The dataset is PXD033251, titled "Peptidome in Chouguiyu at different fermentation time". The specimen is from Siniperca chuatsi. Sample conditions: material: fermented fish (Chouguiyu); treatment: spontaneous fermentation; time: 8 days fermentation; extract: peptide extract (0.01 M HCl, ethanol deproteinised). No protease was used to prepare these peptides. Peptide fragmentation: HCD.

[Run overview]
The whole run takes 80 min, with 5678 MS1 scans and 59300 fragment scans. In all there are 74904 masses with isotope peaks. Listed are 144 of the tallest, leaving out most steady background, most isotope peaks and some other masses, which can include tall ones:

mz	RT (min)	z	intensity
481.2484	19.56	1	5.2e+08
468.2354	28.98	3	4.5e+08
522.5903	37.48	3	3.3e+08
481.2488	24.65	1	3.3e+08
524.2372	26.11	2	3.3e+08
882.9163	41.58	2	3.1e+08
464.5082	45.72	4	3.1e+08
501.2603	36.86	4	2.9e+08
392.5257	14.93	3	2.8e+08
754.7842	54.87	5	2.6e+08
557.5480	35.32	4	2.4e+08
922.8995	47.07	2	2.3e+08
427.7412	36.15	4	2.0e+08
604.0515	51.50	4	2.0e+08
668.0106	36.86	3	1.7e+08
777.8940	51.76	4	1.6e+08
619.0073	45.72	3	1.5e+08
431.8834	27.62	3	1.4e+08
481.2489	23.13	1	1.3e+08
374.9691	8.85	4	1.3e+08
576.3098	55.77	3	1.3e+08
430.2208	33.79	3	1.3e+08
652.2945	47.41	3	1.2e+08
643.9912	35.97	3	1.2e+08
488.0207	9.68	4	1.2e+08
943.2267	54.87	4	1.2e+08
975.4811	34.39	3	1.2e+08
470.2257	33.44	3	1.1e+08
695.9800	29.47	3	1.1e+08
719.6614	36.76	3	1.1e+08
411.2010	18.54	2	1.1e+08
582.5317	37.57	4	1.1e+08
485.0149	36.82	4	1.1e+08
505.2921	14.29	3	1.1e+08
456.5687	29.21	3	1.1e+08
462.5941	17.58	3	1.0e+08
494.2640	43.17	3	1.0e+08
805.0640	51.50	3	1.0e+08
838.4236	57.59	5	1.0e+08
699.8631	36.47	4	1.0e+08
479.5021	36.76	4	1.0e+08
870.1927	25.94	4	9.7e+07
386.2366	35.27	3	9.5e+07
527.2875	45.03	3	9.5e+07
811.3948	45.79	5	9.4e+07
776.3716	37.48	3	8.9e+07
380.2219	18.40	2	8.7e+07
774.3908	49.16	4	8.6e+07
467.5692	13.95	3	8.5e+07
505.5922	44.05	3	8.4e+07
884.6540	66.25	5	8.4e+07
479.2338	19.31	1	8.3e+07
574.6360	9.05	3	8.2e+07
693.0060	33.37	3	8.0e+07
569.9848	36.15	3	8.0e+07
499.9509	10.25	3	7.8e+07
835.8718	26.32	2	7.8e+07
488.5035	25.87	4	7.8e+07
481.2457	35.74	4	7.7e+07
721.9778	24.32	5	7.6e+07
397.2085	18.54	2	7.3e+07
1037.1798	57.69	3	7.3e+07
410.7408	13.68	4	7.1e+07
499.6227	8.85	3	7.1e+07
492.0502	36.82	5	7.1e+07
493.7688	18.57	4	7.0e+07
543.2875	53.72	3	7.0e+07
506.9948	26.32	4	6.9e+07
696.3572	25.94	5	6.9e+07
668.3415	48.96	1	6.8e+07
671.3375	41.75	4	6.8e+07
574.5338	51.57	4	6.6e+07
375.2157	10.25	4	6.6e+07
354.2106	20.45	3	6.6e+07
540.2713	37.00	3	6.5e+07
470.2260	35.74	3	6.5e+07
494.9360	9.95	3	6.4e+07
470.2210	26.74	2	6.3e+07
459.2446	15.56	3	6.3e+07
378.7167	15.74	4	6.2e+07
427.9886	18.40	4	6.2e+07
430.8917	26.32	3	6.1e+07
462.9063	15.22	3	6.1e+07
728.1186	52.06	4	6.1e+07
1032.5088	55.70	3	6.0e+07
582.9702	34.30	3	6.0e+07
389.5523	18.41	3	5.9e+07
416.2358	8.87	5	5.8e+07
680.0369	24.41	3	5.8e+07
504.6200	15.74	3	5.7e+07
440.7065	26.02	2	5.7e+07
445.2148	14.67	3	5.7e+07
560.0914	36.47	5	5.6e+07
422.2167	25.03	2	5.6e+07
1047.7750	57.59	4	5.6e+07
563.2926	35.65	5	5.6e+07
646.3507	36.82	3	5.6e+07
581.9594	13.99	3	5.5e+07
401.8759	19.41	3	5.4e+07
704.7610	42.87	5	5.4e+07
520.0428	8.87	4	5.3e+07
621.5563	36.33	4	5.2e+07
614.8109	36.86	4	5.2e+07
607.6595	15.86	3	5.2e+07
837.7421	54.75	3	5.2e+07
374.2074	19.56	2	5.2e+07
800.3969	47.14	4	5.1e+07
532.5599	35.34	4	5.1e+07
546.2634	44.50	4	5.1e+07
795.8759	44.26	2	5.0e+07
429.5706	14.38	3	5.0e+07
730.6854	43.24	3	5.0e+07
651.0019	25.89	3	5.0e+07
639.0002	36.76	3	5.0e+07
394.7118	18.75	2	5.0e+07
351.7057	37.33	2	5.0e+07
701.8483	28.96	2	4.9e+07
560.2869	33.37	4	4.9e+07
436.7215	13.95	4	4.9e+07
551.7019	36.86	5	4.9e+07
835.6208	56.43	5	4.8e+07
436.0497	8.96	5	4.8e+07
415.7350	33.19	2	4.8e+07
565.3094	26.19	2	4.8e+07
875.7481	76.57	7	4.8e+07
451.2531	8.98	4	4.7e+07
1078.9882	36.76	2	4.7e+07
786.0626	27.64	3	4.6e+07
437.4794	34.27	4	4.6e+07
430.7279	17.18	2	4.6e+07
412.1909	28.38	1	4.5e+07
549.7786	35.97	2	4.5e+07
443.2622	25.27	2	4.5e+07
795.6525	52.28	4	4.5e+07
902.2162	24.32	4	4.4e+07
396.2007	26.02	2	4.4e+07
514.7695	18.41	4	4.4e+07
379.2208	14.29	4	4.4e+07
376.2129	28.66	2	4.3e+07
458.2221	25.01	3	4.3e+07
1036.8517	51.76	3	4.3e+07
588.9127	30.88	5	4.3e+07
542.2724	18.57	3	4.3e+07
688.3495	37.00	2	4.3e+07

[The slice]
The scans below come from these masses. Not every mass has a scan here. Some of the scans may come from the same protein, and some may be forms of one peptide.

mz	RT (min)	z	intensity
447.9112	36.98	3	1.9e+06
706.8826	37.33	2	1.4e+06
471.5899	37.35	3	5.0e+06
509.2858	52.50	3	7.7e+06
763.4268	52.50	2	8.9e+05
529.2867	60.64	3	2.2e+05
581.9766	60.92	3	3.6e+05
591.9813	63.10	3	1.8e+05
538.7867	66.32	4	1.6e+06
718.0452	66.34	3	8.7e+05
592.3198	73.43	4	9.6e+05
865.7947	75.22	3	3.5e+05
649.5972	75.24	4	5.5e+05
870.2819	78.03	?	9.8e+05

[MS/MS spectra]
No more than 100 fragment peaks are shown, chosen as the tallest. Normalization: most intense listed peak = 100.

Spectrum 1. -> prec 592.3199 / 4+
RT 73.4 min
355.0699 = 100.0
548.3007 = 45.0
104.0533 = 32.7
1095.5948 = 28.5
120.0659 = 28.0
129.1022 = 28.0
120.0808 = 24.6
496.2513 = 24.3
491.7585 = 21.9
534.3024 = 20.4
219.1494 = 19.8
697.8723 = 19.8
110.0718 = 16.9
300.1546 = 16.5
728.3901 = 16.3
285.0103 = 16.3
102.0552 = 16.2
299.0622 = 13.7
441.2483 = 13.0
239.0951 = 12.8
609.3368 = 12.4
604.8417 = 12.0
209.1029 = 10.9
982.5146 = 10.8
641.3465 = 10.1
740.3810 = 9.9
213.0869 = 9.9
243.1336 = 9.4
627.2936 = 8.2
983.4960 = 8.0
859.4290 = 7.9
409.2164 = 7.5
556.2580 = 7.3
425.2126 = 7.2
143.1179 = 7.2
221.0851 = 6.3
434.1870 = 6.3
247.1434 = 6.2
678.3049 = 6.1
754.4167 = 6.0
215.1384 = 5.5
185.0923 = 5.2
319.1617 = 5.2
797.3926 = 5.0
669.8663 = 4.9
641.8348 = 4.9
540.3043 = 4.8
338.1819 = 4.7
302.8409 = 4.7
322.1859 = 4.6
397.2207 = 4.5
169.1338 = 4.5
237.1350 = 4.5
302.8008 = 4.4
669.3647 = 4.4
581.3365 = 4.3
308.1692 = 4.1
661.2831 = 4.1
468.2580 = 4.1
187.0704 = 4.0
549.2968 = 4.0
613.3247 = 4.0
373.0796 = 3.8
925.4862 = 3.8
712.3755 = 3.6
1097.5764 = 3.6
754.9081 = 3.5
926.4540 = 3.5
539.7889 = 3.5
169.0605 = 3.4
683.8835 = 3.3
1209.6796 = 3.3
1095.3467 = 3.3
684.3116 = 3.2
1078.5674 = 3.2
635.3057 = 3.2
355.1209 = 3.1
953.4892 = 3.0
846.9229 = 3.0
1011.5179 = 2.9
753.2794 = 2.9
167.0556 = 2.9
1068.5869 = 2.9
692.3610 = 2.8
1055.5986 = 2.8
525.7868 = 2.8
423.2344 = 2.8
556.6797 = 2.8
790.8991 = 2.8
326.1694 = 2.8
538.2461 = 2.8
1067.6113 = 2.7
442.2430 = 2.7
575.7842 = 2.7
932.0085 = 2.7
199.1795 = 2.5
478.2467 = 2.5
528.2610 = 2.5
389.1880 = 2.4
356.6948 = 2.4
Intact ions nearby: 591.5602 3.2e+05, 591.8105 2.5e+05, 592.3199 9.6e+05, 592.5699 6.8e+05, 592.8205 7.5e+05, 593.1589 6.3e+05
Annotated peaks:
y1 +T	120.0659
y4 +HAI	441.2483
y5 +V	540.3043
y7 +ST	728.3901
y8 +M	859.4290
b8	925.4862
b9 +G	982.5146
b9^2+	491.7585
b10 +I	1095.5948
b10^2+	548.3007
b11^2+ +I	604.8417
b12^2+ +E	669.3647
b13^2+ +G	697.8723
b14^2+ +L	754.4167
y1-H2O	102.0552
y2-H2O	215.1384
y4-H2O	423.2344
y10-H2O	1011.5179
y13-H2O^2+	683.8835
y14-H2O^2+	712.3755
b10-NH3	1078.5674
b10-NH3^2+	539.7889
int(IEG)	300.1546
int(VHA)	308.1692
int(HAI)	322.1859
int(TVH)	338.1819
int(GLMS)	389.1880
int(TVHA)	409.2164
int(STVH)	425.2126
imm. M	104.0533
imm. H	110.0718
imm. F	120.0808
b12^2+ isotope	669.8663
Peptide: AKVIHDNFGIIEGLMSTVHAIT
Estimated probability: 0.99
From: Glyceraldehyde-3-phosphate dehydrogenase (D7RF66, Siniperca chuatsi)

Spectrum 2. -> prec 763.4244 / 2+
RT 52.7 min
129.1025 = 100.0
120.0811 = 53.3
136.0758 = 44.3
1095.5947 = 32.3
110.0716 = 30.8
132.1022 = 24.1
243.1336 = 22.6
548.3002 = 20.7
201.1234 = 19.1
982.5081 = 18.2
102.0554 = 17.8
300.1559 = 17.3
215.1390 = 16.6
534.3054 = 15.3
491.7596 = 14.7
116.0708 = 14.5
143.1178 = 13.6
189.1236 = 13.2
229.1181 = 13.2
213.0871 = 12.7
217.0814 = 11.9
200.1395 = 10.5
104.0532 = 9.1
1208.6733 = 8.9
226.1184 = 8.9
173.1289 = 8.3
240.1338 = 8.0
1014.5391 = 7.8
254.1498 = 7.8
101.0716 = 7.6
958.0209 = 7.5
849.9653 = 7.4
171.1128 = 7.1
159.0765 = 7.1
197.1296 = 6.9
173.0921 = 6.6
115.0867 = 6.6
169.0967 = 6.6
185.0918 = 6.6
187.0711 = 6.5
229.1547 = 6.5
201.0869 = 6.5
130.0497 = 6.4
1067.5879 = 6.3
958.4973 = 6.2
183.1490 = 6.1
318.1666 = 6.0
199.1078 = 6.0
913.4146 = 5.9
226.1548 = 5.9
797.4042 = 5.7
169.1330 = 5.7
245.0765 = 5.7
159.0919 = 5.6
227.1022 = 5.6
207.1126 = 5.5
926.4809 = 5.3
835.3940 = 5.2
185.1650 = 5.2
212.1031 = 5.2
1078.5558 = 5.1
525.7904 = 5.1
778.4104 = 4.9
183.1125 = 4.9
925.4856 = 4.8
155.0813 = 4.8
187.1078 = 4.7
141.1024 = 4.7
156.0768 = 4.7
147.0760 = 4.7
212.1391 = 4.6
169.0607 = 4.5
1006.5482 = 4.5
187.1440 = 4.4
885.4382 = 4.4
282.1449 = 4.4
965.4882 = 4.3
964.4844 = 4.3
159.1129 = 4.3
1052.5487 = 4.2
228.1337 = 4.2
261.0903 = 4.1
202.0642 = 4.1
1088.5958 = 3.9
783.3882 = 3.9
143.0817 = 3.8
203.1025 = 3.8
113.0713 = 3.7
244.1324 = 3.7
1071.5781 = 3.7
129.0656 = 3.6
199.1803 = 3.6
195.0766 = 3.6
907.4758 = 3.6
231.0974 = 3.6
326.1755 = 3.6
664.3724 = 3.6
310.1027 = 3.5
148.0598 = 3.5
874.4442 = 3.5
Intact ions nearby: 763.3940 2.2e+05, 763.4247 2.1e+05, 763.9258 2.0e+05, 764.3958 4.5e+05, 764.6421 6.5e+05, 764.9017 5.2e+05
Relative to scan 1, this peptide measures about 840.42 Da lighter. The peaks in common include scan 1's b8, b9, b9^2+, b10 and b10^2+.
Annotated peaks:
y1 +L	132.1022
y2 +G	189.1236
y3 +E	318.1666
b2 +AK	200.1395
b6	664.3724
b7 +N	778.4104
b8 +F	925.4856
b9 +G	982.5081
b9^2+	491.7596
b10 +I	1095.5947
b10^2+	548.3002
b11 +I	1208.6733
y2-H2O	171.1128
y3-H2O	300.1559
b2-NH3	183.1125
b8-H2O	907.4758
b9-NH3	965.4882
b10-NH3	1078.5558
imm. E	102.0554
imm. H	110.0716
imm. F	120.0811
b8 isotope	926.4809
Peptide: AKVIHDNFGIIEGL
Estimated probability: 0.98
From: Glyceraldehyde-3-phosphate dehydrogenase (D7RF66, Siniperca chuatsi)

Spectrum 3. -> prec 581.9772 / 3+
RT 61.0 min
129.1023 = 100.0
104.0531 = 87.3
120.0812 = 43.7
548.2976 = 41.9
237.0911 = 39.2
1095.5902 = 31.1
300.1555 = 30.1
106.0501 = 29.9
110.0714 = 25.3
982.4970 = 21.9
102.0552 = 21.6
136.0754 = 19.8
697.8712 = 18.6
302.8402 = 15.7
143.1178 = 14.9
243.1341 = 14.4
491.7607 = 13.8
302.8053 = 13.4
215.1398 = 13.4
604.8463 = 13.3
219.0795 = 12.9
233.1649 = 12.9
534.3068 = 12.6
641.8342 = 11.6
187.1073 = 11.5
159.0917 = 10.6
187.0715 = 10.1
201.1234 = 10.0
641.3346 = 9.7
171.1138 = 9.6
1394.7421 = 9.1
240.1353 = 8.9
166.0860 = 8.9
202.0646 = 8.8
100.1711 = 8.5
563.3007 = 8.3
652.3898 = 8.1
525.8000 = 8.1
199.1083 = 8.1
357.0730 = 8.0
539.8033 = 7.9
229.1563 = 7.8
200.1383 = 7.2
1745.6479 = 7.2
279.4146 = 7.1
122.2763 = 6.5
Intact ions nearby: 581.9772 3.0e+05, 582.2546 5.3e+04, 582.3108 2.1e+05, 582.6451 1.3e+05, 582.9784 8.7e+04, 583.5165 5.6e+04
Relative to scan 2, the neutral mass is about 218.08 Da heavier. Shared peaks include scan 2's b2, b9, b9^2+, b10 and b10^2+.
Annotated peaks:
y1 +S	106.0501
y2 +M	237.0911
b2 +AK	200.1383
b9	982.4970
b9^2+	491.7607
b10 +I	1095.5902
b10^2+	548.2976
b11^2+ +I	604.8463
b13 +EG	1394.7421
b13^2+	697.8712
y2-H2O	219.0795
int(GI-CO)	143.1178
int(GI)	171.1138
int(EG)	187.0715
int(IE-CO)	215.1398
int(IE)	243.1341
int(IEG)	300.1555
imm. E	102.0552
imm. M	104.0531
imm. H	110.0714
imm. F	120.0812
Peptide: AKVIHDNFGIIEGLMS
Estimated probability: 0.90
From: Glyceraldehyde-3-phosphate dehydrogenase (D7RF66, Siniperca chuatsi)

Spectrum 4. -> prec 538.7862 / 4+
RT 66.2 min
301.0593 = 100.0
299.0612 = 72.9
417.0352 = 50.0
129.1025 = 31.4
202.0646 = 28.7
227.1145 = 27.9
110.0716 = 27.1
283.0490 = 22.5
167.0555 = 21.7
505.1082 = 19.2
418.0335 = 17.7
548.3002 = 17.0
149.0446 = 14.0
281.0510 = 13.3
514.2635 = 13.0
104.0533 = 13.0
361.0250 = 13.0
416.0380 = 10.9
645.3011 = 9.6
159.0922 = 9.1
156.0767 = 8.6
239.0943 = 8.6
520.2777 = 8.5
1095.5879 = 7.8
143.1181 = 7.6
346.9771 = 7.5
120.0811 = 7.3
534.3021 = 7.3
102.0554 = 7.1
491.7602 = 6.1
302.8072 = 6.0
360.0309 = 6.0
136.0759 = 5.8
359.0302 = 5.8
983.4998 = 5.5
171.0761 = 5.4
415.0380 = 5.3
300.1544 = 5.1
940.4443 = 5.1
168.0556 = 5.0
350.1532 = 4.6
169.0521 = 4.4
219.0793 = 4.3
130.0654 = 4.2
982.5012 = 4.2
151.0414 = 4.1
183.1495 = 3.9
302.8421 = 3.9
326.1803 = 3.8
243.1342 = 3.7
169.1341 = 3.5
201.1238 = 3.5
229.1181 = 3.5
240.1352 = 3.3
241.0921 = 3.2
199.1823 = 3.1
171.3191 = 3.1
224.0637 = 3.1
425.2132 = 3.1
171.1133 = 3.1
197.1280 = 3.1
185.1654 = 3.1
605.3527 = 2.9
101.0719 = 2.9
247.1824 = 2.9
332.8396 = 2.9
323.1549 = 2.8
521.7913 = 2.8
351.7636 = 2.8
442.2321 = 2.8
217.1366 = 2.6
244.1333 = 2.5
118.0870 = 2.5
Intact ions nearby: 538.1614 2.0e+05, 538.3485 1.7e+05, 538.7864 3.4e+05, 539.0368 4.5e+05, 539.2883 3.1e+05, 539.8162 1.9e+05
Relative to scan 1, this peptide measures about 214.13 Da lighter. Recurring here: that scan's b9, b9^2+, b10 and b10^2+. Moved by the same mass: scan 1's y4 to 227.1145 (y2 here), y7 to 514.2635 (y5 here), y8 to 645.3011 (y6 here).
Annotated peaks:
y2 +HA	227.1145
y3 +V	326.1803
y5 +ST	514.2635
y6 +M	645.3011
y6^2+	323.1549
b9	982.5012
b9^2+	491.7602
b10 +I	1095.5879
b10^2+	548.3002
imm. E	102.0554
imm. M	104.0533
imm. H	110.0716
imm. F	120.0811
Peptide: AKVIHDNFGIIEGLMSTVHA
Estimated probability: 0.90
From: Glyceraldehyde-3-phosphate dehydrogenase (D7RF66, Siniperca chuatsi)

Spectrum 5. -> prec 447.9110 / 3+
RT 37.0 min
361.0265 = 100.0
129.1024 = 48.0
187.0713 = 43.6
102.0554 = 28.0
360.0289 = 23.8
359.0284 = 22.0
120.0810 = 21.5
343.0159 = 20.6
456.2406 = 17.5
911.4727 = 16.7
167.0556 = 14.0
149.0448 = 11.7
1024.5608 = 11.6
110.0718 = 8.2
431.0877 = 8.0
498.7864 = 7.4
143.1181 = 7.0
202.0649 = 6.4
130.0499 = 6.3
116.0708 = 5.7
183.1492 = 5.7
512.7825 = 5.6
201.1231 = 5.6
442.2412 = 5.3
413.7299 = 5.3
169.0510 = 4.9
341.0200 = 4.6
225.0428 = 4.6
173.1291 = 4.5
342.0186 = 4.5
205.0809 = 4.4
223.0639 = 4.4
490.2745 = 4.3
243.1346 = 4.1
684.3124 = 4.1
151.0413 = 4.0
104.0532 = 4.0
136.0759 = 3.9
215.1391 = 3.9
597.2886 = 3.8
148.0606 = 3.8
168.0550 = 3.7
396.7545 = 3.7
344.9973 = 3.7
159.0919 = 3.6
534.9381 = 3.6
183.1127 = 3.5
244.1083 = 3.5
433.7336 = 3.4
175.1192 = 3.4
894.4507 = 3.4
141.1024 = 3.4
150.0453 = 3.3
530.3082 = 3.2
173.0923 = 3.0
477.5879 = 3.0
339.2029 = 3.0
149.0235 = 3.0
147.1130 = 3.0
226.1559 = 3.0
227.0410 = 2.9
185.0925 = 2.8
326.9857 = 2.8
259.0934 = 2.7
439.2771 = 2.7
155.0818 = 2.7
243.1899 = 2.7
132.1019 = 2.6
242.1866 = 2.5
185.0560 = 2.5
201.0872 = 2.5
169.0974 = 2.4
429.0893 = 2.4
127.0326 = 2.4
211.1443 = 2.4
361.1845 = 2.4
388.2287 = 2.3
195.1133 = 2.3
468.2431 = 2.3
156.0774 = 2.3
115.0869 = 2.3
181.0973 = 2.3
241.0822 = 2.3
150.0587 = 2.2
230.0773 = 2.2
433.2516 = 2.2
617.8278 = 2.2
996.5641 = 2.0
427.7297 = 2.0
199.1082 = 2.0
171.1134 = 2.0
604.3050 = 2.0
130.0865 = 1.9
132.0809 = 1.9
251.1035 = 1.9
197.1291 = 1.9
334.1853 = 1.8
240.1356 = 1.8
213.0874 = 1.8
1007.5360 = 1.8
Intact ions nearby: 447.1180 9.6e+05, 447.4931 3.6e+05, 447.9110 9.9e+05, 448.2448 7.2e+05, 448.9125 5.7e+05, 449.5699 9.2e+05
Relative to scan 2, this peptide measures about 184.12 Da lighter. Shifted by that mass, divided by the ion's charge: that scan's b10 to 911.4727 (b8 here), b10^2+ to 456.2406 (b8^2+ here), b11 to 1024.5608 (b9 here).
Annotated peaks:
y2 +EG	205.0809
b7^2+	427.7297
b8 +G	911.4727
b8^2+	456.2406
b9 +I	1024.5608
b9^2+	512.7825
y2-H2O	187.0713
b2-NH3	211.1443
b8-NH3	894.4507
b9-NH3	1007.5360
a9	996.5641
imm. E	102.0554
imm. H	110.0718
imm. F	120.0810
Peptide: KVIHDNFGIIEG
Estimated probability: 0.85
Alternatives: other (0.15)
From: Glyceraldehyde-3-phosphate dehydrogenase (D7RF66, Siniperca chuatsi)

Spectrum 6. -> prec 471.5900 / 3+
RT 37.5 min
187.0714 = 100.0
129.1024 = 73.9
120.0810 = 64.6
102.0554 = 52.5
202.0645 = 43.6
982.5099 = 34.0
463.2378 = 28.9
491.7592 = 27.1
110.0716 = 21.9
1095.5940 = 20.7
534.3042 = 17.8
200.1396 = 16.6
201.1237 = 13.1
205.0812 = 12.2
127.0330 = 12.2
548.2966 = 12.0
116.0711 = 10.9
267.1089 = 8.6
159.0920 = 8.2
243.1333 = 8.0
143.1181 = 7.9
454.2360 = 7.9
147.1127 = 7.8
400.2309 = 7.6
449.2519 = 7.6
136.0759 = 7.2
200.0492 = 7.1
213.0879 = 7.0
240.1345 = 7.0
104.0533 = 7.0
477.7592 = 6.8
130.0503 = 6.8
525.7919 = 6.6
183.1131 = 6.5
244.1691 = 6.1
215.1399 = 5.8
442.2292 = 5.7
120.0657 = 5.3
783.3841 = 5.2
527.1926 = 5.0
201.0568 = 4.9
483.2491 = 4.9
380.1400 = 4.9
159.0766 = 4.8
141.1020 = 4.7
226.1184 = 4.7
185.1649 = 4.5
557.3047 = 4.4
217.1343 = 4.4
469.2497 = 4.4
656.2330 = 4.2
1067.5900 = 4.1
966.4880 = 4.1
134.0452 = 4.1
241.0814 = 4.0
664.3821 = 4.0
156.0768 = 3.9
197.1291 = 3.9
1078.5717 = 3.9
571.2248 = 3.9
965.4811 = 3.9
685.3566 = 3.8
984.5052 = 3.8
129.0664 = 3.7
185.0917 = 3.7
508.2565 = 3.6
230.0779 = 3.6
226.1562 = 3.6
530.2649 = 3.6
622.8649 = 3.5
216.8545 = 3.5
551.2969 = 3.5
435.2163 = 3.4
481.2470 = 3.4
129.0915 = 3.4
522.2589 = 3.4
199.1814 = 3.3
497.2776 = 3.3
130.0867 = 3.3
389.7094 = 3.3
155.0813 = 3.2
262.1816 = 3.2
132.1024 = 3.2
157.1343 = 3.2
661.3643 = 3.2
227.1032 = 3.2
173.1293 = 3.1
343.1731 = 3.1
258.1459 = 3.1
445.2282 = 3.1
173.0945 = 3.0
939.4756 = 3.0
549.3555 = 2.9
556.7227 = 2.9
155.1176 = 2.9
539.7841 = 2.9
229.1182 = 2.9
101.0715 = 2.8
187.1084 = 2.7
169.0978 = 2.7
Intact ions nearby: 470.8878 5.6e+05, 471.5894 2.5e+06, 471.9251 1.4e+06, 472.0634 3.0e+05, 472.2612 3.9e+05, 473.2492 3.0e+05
Against scan 5, the neutral mass is about 71.04 Da heavier. Shared peaks include scan 5's y2. Moved by the same mass, divided by the ion's charge: scan 5's b8 to 982.5099 (b9 here), b8^2+ to 491.7592 (b9^2+ here), b9 to 1095.5940 (b10 here), b9^2+ to 548.2966 (b10^2+ here).
Annotated peaks:
y2 +EG	205.0812
b2 +AK	200.1396
b5 +VIH	549.3555
b6 +D	664.3821
b7^2+ +N	389.7094
b9 +FG	982.5099
b9^2+	491.7592
b10 +I	1095.5940
b10^2+	548.2966
y2-H2O	187.0714
b2-NH3	183.1131
b3-H2O^2+	141.1020
b8-H2O^2+	454.2360
b9-NH3	965.4811
b9-NH3^2+	483.2491
b10-NH3	1078.5717
b10-NH3^2+	539.7841
imm. E	102.0554
imm. H	110.0716
imm. F	120.0810
b9-NH3 isotope	966.4880
Peptide: AKVIHDNFGIIEG
Estimated probability: 0.99
From: Glyceraldehyde-3-phosphate dehydrogenase (D7RF66, Siniperca chuatsi)

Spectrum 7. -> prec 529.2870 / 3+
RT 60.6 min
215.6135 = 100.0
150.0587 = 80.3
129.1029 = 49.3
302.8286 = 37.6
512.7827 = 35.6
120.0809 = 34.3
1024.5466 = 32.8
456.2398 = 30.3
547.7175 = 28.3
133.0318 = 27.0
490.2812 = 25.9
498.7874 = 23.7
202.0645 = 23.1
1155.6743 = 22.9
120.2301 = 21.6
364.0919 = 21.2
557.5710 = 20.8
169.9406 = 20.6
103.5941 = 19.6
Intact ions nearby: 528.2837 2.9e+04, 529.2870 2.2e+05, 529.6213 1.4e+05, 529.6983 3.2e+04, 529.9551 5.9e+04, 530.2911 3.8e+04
Relative to scan 5, this peptide measures about 244.13 Da heavier. The peaks in common include that scan's b8^2+, b9 and b9^2+.
Annotated peaks:
y1 +M	150.0587
b8^2+	456.2398
b9 +I	1024.5466
b9^2+	512.7827
imm. F	120.0809
Peptide: KVIHDNFGIIEGLM
Estimated probability: 0.60
Alternatives: other (0.40)
From: Glyceraldehyde-3-phosphate dehydrogenase (D7RF66, Siniperca chuatsi), if the peptide is right

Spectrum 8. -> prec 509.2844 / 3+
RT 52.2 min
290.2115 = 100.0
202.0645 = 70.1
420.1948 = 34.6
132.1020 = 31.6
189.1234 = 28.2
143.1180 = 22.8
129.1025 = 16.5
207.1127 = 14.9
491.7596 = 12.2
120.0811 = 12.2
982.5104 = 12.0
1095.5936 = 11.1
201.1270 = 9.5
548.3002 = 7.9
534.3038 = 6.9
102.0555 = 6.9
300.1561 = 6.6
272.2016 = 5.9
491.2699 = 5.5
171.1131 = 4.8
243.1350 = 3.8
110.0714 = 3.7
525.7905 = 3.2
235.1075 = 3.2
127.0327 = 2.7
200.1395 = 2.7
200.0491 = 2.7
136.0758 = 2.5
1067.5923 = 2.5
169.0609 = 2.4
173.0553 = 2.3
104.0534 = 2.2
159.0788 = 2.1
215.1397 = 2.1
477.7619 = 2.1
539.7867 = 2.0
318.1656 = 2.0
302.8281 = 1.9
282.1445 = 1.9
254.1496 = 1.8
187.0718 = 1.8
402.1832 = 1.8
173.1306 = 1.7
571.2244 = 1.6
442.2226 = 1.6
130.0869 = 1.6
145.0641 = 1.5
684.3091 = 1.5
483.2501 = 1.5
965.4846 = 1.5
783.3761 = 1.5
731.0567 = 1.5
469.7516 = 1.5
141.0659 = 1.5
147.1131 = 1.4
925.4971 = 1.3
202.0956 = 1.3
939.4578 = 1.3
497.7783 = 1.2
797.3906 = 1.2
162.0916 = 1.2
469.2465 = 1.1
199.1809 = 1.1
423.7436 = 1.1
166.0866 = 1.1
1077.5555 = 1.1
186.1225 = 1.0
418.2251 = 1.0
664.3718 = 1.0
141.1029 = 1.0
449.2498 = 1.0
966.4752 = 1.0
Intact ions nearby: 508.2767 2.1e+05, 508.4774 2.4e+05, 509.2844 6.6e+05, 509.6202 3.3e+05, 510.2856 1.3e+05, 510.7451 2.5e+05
The same neutral mass as scan 2, in a different charge state and at about the same time. The peaks in common include scan 2's b8, b9, b9^2+, b10, b10^2+, y1, y2 and y3.
Annotated peaks:
y1 +L	132.1020
y2 +G	189.1234
y3 +E	318.1656
b2 +AK	200.1395
b6	664.3718
b8 +NF	925.4971
b9 +G	982.5104
b9^2+	491.7596
b10 +I	1095.5936
b10^2+	548.3002
y2-H2O	171.1131
y3-H2O	300.1561
b3-H2O^2+	141.1029
b9-NH3	965.4846
b9-NH3^2+	483.2501
b10-NH3^2+	539.7867
a10	1067.5923
imm. E	102.0555
imm. H	110.0714
imm. F	120.0811
Peptide: AKVIHDNFGIIEGL
Estimated probability: 0.99
From: Glyceraldehyde-3-phosphate dehydrogenase (D7RF66, Siniperca chuatsi)

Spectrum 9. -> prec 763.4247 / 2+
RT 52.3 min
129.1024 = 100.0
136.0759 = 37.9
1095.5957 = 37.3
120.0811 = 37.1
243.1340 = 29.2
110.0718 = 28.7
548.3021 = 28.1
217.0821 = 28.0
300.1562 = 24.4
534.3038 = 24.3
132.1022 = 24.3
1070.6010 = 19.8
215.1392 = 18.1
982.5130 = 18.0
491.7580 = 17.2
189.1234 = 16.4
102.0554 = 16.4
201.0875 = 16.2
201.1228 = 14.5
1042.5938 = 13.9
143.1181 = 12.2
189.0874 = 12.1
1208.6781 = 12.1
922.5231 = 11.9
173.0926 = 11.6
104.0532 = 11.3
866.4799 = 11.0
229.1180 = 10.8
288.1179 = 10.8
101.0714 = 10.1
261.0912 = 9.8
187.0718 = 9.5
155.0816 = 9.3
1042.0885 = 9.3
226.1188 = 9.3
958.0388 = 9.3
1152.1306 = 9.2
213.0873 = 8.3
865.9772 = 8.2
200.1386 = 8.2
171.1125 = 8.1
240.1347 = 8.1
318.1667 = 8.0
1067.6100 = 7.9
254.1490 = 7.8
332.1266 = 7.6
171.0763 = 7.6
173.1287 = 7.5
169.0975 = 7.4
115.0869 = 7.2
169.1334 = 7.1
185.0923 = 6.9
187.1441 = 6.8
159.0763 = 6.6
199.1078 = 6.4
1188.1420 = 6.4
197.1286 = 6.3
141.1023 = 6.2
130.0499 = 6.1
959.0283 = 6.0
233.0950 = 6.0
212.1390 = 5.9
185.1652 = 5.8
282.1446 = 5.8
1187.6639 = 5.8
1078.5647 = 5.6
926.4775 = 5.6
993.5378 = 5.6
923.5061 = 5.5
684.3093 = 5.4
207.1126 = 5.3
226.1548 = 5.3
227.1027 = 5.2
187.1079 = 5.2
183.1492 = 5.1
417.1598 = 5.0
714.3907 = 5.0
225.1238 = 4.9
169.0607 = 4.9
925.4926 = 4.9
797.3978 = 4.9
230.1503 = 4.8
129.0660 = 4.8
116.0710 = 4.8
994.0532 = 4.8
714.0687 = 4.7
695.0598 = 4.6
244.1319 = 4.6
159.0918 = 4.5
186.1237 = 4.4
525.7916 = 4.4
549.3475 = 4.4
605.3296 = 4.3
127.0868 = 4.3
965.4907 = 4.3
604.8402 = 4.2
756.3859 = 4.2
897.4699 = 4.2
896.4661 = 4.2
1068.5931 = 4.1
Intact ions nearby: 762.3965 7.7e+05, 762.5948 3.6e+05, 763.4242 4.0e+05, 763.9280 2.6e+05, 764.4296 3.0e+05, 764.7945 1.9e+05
Same precursor as scan 2 and at about the same time. Shared peaks include that scan's b9, b9^2+, b10, b10^2+, b11, y1, y2 and y3.
Annotated peaks:
y1 +L	132.1022
y2 +G	189.1234
y3 +E	318.1667
b2 +AK	200.1386
b5 +VIH	549.3475
b8 +DNF	925.4926
b9 +G	982.5130
b9^2+	491.7580
b10 +I	1095.5957
b10^2+	548.3021
b11 +I	1208.6781
b11^2+	604.8402
y2-H2O	171.1125
y3-H2O	300.1562
b9-NH3	965.4907
b10-NH3	1078.5647
imm. E	102.0554
imm. H	110.0718
imm. F	120.0811
Peptide: AKVIHDNFGIIEGL
Estimated probability: 0.98
From: Glyceraldehyde-3-phosphate dehydrogenase (D7RF66, Siniperca chuatsi)

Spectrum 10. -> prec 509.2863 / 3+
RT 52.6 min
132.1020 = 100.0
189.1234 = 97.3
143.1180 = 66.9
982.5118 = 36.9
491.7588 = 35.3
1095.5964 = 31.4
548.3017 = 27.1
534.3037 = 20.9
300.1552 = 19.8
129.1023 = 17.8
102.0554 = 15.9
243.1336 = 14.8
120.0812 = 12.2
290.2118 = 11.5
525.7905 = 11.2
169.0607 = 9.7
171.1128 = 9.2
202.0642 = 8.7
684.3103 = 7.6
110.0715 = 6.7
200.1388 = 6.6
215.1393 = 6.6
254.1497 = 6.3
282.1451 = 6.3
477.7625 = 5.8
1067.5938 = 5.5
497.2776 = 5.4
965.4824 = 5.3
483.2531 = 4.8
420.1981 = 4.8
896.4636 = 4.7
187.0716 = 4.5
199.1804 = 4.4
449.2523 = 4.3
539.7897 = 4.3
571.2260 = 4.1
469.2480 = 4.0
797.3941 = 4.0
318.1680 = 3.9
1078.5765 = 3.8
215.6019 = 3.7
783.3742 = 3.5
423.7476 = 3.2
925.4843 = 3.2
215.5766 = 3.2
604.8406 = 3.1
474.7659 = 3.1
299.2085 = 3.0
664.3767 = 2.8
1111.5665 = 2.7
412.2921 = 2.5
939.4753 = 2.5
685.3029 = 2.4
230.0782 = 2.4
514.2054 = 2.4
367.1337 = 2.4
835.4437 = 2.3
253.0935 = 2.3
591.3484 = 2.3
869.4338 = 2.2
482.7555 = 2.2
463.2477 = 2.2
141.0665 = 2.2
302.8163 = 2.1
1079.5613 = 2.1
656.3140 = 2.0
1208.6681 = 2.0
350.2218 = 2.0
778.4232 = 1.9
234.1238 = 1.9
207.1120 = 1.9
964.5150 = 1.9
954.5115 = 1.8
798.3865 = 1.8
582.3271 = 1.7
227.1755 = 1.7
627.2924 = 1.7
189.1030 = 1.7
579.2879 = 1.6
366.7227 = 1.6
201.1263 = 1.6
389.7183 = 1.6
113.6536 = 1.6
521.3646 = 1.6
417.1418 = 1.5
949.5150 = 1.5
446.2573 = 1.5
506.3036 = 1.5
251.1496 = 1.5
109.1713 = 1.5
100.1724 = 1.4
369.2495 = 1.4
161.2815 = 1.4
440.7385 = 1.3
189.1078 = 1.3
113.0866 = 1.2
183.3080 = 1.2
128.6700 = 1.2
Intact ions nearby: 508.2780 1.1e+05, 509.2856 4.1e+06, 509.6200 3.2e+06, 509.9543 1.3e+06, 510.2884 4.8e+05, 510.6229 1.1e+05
The same neutral mass as scan 9, in a different charge state and at about the same time. Shared peaks include scan 9's b9^2+, b10, b10^2+, b11, b11^2+, y1, y2 and y3.
Annotated peaks:
y1 +L	132.1020
y2 +G	189.1234
y3 +E	318.1680
b2 +AK	200.1388
b3 +V	299.2085
b4 +I	412.2921
b6 +HD	664.3767
b7 +N	778.4232
b7^2+	389.7183
b8 +F	925.4843
b8^2+	463.2477
b9 +G	982.5118
b9^2+	491.7588
b10 +I	1095.5964
b10^2+	548.3017
b11 +I	1208.6681
b11^2+	604.8406
y2-H2O	171.1128
y3-H2O	300.1552
b9-NH3	965.4824
b9-H2O^2+	482.7555
b10-NH3	1078.5765
b10-NH3^2+	539.7897
a9	954.5115
a10	1067.5938
int(EG-H2O)	169.0607
int(EG)	187.0716
int(II-CO)	199.1804
int(IE-CO)	215.1393
int(II)	227.1755
int(DN)	230.0782
int(IE)	243.1336
int(IH)	251.1496
int(HD)	253.0935
int(VIH)	350.2218
int(HDN)	367.1337
int(HDNF)	514.2054
imm. E	102.0554
imm. H	110.0715
imm. F	120.0812
Peptide: AKVIHDNFGIIEGL
Estimated probability: 0.99
From: Glyceraldehyde-3-phosphate dehydrogenase (D7RF66, Siniperca chuatsi)

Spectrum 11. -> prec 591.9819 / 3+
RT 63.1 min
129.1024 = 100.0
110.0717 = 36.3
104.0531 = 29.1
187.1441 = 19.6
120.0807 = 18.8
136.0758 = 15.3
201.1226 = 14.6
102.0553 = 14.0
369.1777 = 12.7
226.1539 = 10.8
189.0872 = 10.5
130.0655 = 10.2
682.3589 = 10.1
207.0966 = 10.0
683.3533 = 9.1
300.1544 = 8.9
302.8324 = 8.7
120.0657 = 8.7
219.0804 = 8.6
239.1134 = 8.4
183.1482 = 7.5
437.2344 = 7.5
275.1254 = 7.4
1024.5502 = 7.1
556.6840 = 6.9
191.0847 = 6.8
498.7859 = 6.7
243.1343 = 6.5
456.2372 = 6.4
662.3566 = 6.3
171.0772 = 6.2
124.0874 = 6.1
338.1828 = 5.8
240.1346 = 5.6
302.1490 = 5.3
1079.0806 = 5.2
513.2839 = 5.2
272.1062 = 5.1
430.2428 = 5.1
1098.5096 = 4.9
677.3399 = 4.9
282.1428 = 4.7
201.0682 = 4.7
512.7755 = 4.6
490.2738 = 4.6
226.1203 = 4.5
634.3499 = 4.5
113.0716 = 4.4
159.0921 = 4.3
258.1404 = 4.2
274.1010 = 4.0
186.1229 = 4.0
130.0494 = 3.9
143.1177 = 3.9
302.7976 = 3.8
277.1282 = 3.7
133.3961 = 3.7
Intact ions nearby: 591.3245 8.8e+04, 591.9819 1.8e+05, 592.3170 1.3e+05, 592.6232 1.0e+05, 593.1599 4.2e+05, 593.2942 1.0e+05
Relative to scan 5, this peptide measures about 432.21 Da heavier. Shared peaks include scan 5's b8^2+, b9 and b9^2+.
Annotated peaks:
y1 +T	120.0657
y2 +S	207.0966
b8^2+	456.2372
b9 +I	1024.5502
b9^2+	512.7755
b12^2+ +IEG	662.3566
y1-H2O	102.0553
y2-H2O	189.0872
int(IEG-H2O)	282.1428
int(IEG)	300.1544
int(GLM)	302.1490
imm. M	104.0531
imm. H	110.0717
imm. F	120.0807
Peptide: KVIHDNFGIIEGLMST
Estimated probability: 0.90
From: Glyceraldehyde-3-phosphate dehydrogenase (D7RF66, Siniperca chuatsi)

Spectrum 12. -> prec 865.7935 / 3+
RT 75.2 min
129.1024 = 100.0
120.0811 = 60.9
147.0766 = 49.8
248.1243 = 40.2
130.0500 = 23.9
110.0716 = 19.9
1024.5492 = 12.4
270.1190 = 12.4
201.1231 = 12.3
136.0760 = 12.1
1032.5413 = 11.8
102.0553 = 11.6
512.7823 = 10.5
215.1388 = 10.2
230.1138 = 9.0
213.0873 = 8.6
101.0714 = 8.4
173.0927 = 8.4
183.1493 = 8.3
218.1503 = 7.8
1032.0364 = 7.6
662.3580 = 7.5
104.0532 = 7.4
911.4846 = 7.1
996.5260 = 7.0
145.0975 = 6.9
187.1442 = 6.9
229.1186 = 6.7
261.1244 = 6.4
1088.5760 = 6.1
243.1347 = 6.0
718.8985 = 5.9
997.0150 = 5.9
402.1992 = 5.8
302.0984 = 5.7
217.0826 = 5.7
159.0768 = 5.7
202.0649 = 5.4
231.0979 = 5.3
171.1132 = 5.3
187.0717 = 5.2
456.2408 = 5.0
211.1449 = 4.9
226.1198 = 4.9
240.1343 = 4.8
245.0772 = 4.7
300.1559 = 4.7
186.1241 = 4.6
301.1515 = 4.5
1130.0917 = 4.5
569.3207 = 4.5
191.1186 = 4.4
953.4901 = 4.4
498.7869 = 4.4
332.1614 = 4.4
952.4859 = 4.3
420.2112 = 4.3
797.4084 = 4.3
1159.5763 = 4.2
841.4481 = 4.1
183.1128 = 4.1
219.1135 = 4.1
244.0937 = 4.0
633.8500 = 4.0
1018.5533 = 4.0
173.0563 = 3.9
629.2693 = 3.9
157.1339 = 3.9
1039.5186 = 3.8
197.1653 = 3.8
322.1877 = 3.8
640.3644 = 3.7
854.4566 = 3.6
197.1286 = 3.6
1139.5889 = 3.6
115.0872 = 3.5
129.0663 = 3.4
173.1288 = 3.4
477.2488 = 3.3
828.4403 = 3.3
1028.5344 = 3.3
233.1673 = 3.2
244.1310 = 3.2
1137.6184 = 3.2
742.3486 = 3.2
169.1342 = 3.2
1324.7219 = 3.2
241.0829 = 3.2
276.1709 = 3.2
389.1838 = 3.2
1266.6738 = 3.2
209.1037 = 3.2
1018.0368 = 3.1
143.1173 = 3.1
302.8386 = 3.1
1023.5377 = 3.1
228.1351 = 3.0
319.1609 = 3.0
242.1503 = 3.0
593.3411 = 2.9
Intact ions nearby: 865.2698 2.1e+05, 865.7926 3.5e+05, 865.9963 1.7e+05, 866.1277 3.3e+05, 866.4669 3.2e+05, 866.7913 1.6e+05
Relative to scan 11, the neutral mass is about 821.43 Da heavier. Shared peaks include scan 11's b8^2+, b9, b9^2+ and b12^2+. Shifted by that mass: that scan's y2 to 1028.5344 (y10 here).
Annotated peaks:
y1 +Q	147.0766
y2 +T	248.1243
y3 +A	319.1609
y4 +T	420.2112
y10	1028.5344
y11 +M	1159.5763
b5	593.3411
b7 +NF	854.4566
b8 +G	911.4846
b8^2+	456.2408
b9 +I	1024.5492
b9^2+	512.7823
b10^2+ +I	569.3207
b11 +E	1266.6738
b11^2+	633.8500
b12^2+ +G	662.3580
b13^2+ +L	718.8985
b18^2+	996.5260
b19^2+ +A	1032.0364
b20^2+ +I	1088.5760
y1-H2O	129.0663
y1-NH3	130.0500
y2-H2O	230.1138
y2-NH3	231.0979
y3-H2O	301.1515
y4-H2O	402.1992
b2-NH3	211.1449
b19-NH3^2+	1023.5377
b21-H2O^2+	1130.0917
int(GI-CO)	143.1173
int(TA-CO)	145.0975
int(EG-CO)	159.0768
int(GI)	171.1132
int(TA)	173.0927
int(TV-CO)	173.1288
int(TV-H2O)	183.1128
int(EG)	187.0717
int(IT-CO)	187.1442
int(IT-H2O)	197.1286
int(TV)	201.1231
int(HA)	209.1037
int(IT)	215.1388
int(IE)	243.1347
int(IEG)	300.1559
int(HAI)	322.1877
int(LMS)	332.1614
int(GLMS)	389.1838
imm. Q	101.0714
imm. E	102.0553
imm. M	104.0532
imm. H	110.0716
imm. F	120.0811
b19^2+ isotope	1032.5413
Peptide: KVIHDNFGIIEGLMSTVHAITATQ
Estimated probability: 0.99
From: Glyceraldehyde-3-phosphate dehydrogenase (D7RF66, Siniperca chuatsi)

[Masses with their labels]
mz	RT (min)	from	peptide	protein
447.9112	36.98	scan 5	KVIHDNFGIIEG	Glyceraldehyde-3-phosphate dehydrogenase (D7RF66)
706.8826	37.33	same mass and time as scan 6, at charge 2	AKVIHDNFGIIEG	Glyceraldehyde-3-phosphate dehydrogenase (D7RF66)
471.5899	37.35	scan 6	AKVIHDNFGIIEG	Glyceraldehyde-3-phosphate dehydrogenase (D7RF66)
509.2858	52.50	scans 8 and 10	AKVIHDNFGIIEGL	Glyceraldehyde-3-phosphate dehydrogenase (D7RF66)
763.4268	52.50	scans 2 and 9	AKVIHDNFGIIEGL	Glyceraldehyde-3-phosphate dehydrogenase (D7RF66)
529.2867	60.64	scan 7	KVIHDNFGIIEGLM (uncertain)	Glyceraldehyde-3-phosphate dehydrogenase (D7RF66), if the peptide is right
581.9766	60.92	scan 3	AKVIHDNFGIIEGLMS	Glyceraldehyde-3-phosphate dehydrogenase (D7RF66)
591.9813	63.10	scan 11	KVIHDNFGIIEGLMST	Glyceraldehyde-3-phosphate dehydrogenase (D7RF66)
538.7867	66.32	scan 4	AKVIHDNFGIIEGLMSTVHA	Glyceraldehyde-3-phosphate dehydrogenase (D7RF66)
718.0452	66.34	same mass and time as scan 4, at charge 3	AKVIHDNFGIIEGLMSTVHA	Glyceraldehyde-3-phosphate dehydrogenase (D7RF66)
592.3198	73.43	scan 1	AKVIHDNFGIIEGLMSTVHAIT	Glyceraldehyde-3-phosphate dehydrogenase (D7RF66)
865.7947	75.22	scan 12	KVIHDNFGIIEGLMSTVHAITATQ	Glyceraldehyde-3-phosphate dehydrogenase (D7RF66)
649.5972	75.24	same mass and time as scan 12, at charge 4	KVIHDNFGIIEGLMSTVHAITATQ	Glyceraldehyde-3-phosphate dehydrogenase (D7RF66)
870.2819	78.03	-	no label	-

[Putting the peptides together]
- Scans 1, 2, 3, 4, 5, 6, 8, 9, 10, 11 and 12: 8 peptides of Glyceraldehyde-3-phosphate dehydrogenase (D7RF66, Siniperca chuatsi). These scans cover residues 159-183 of its 333 residues. Scan 7 may belong here too.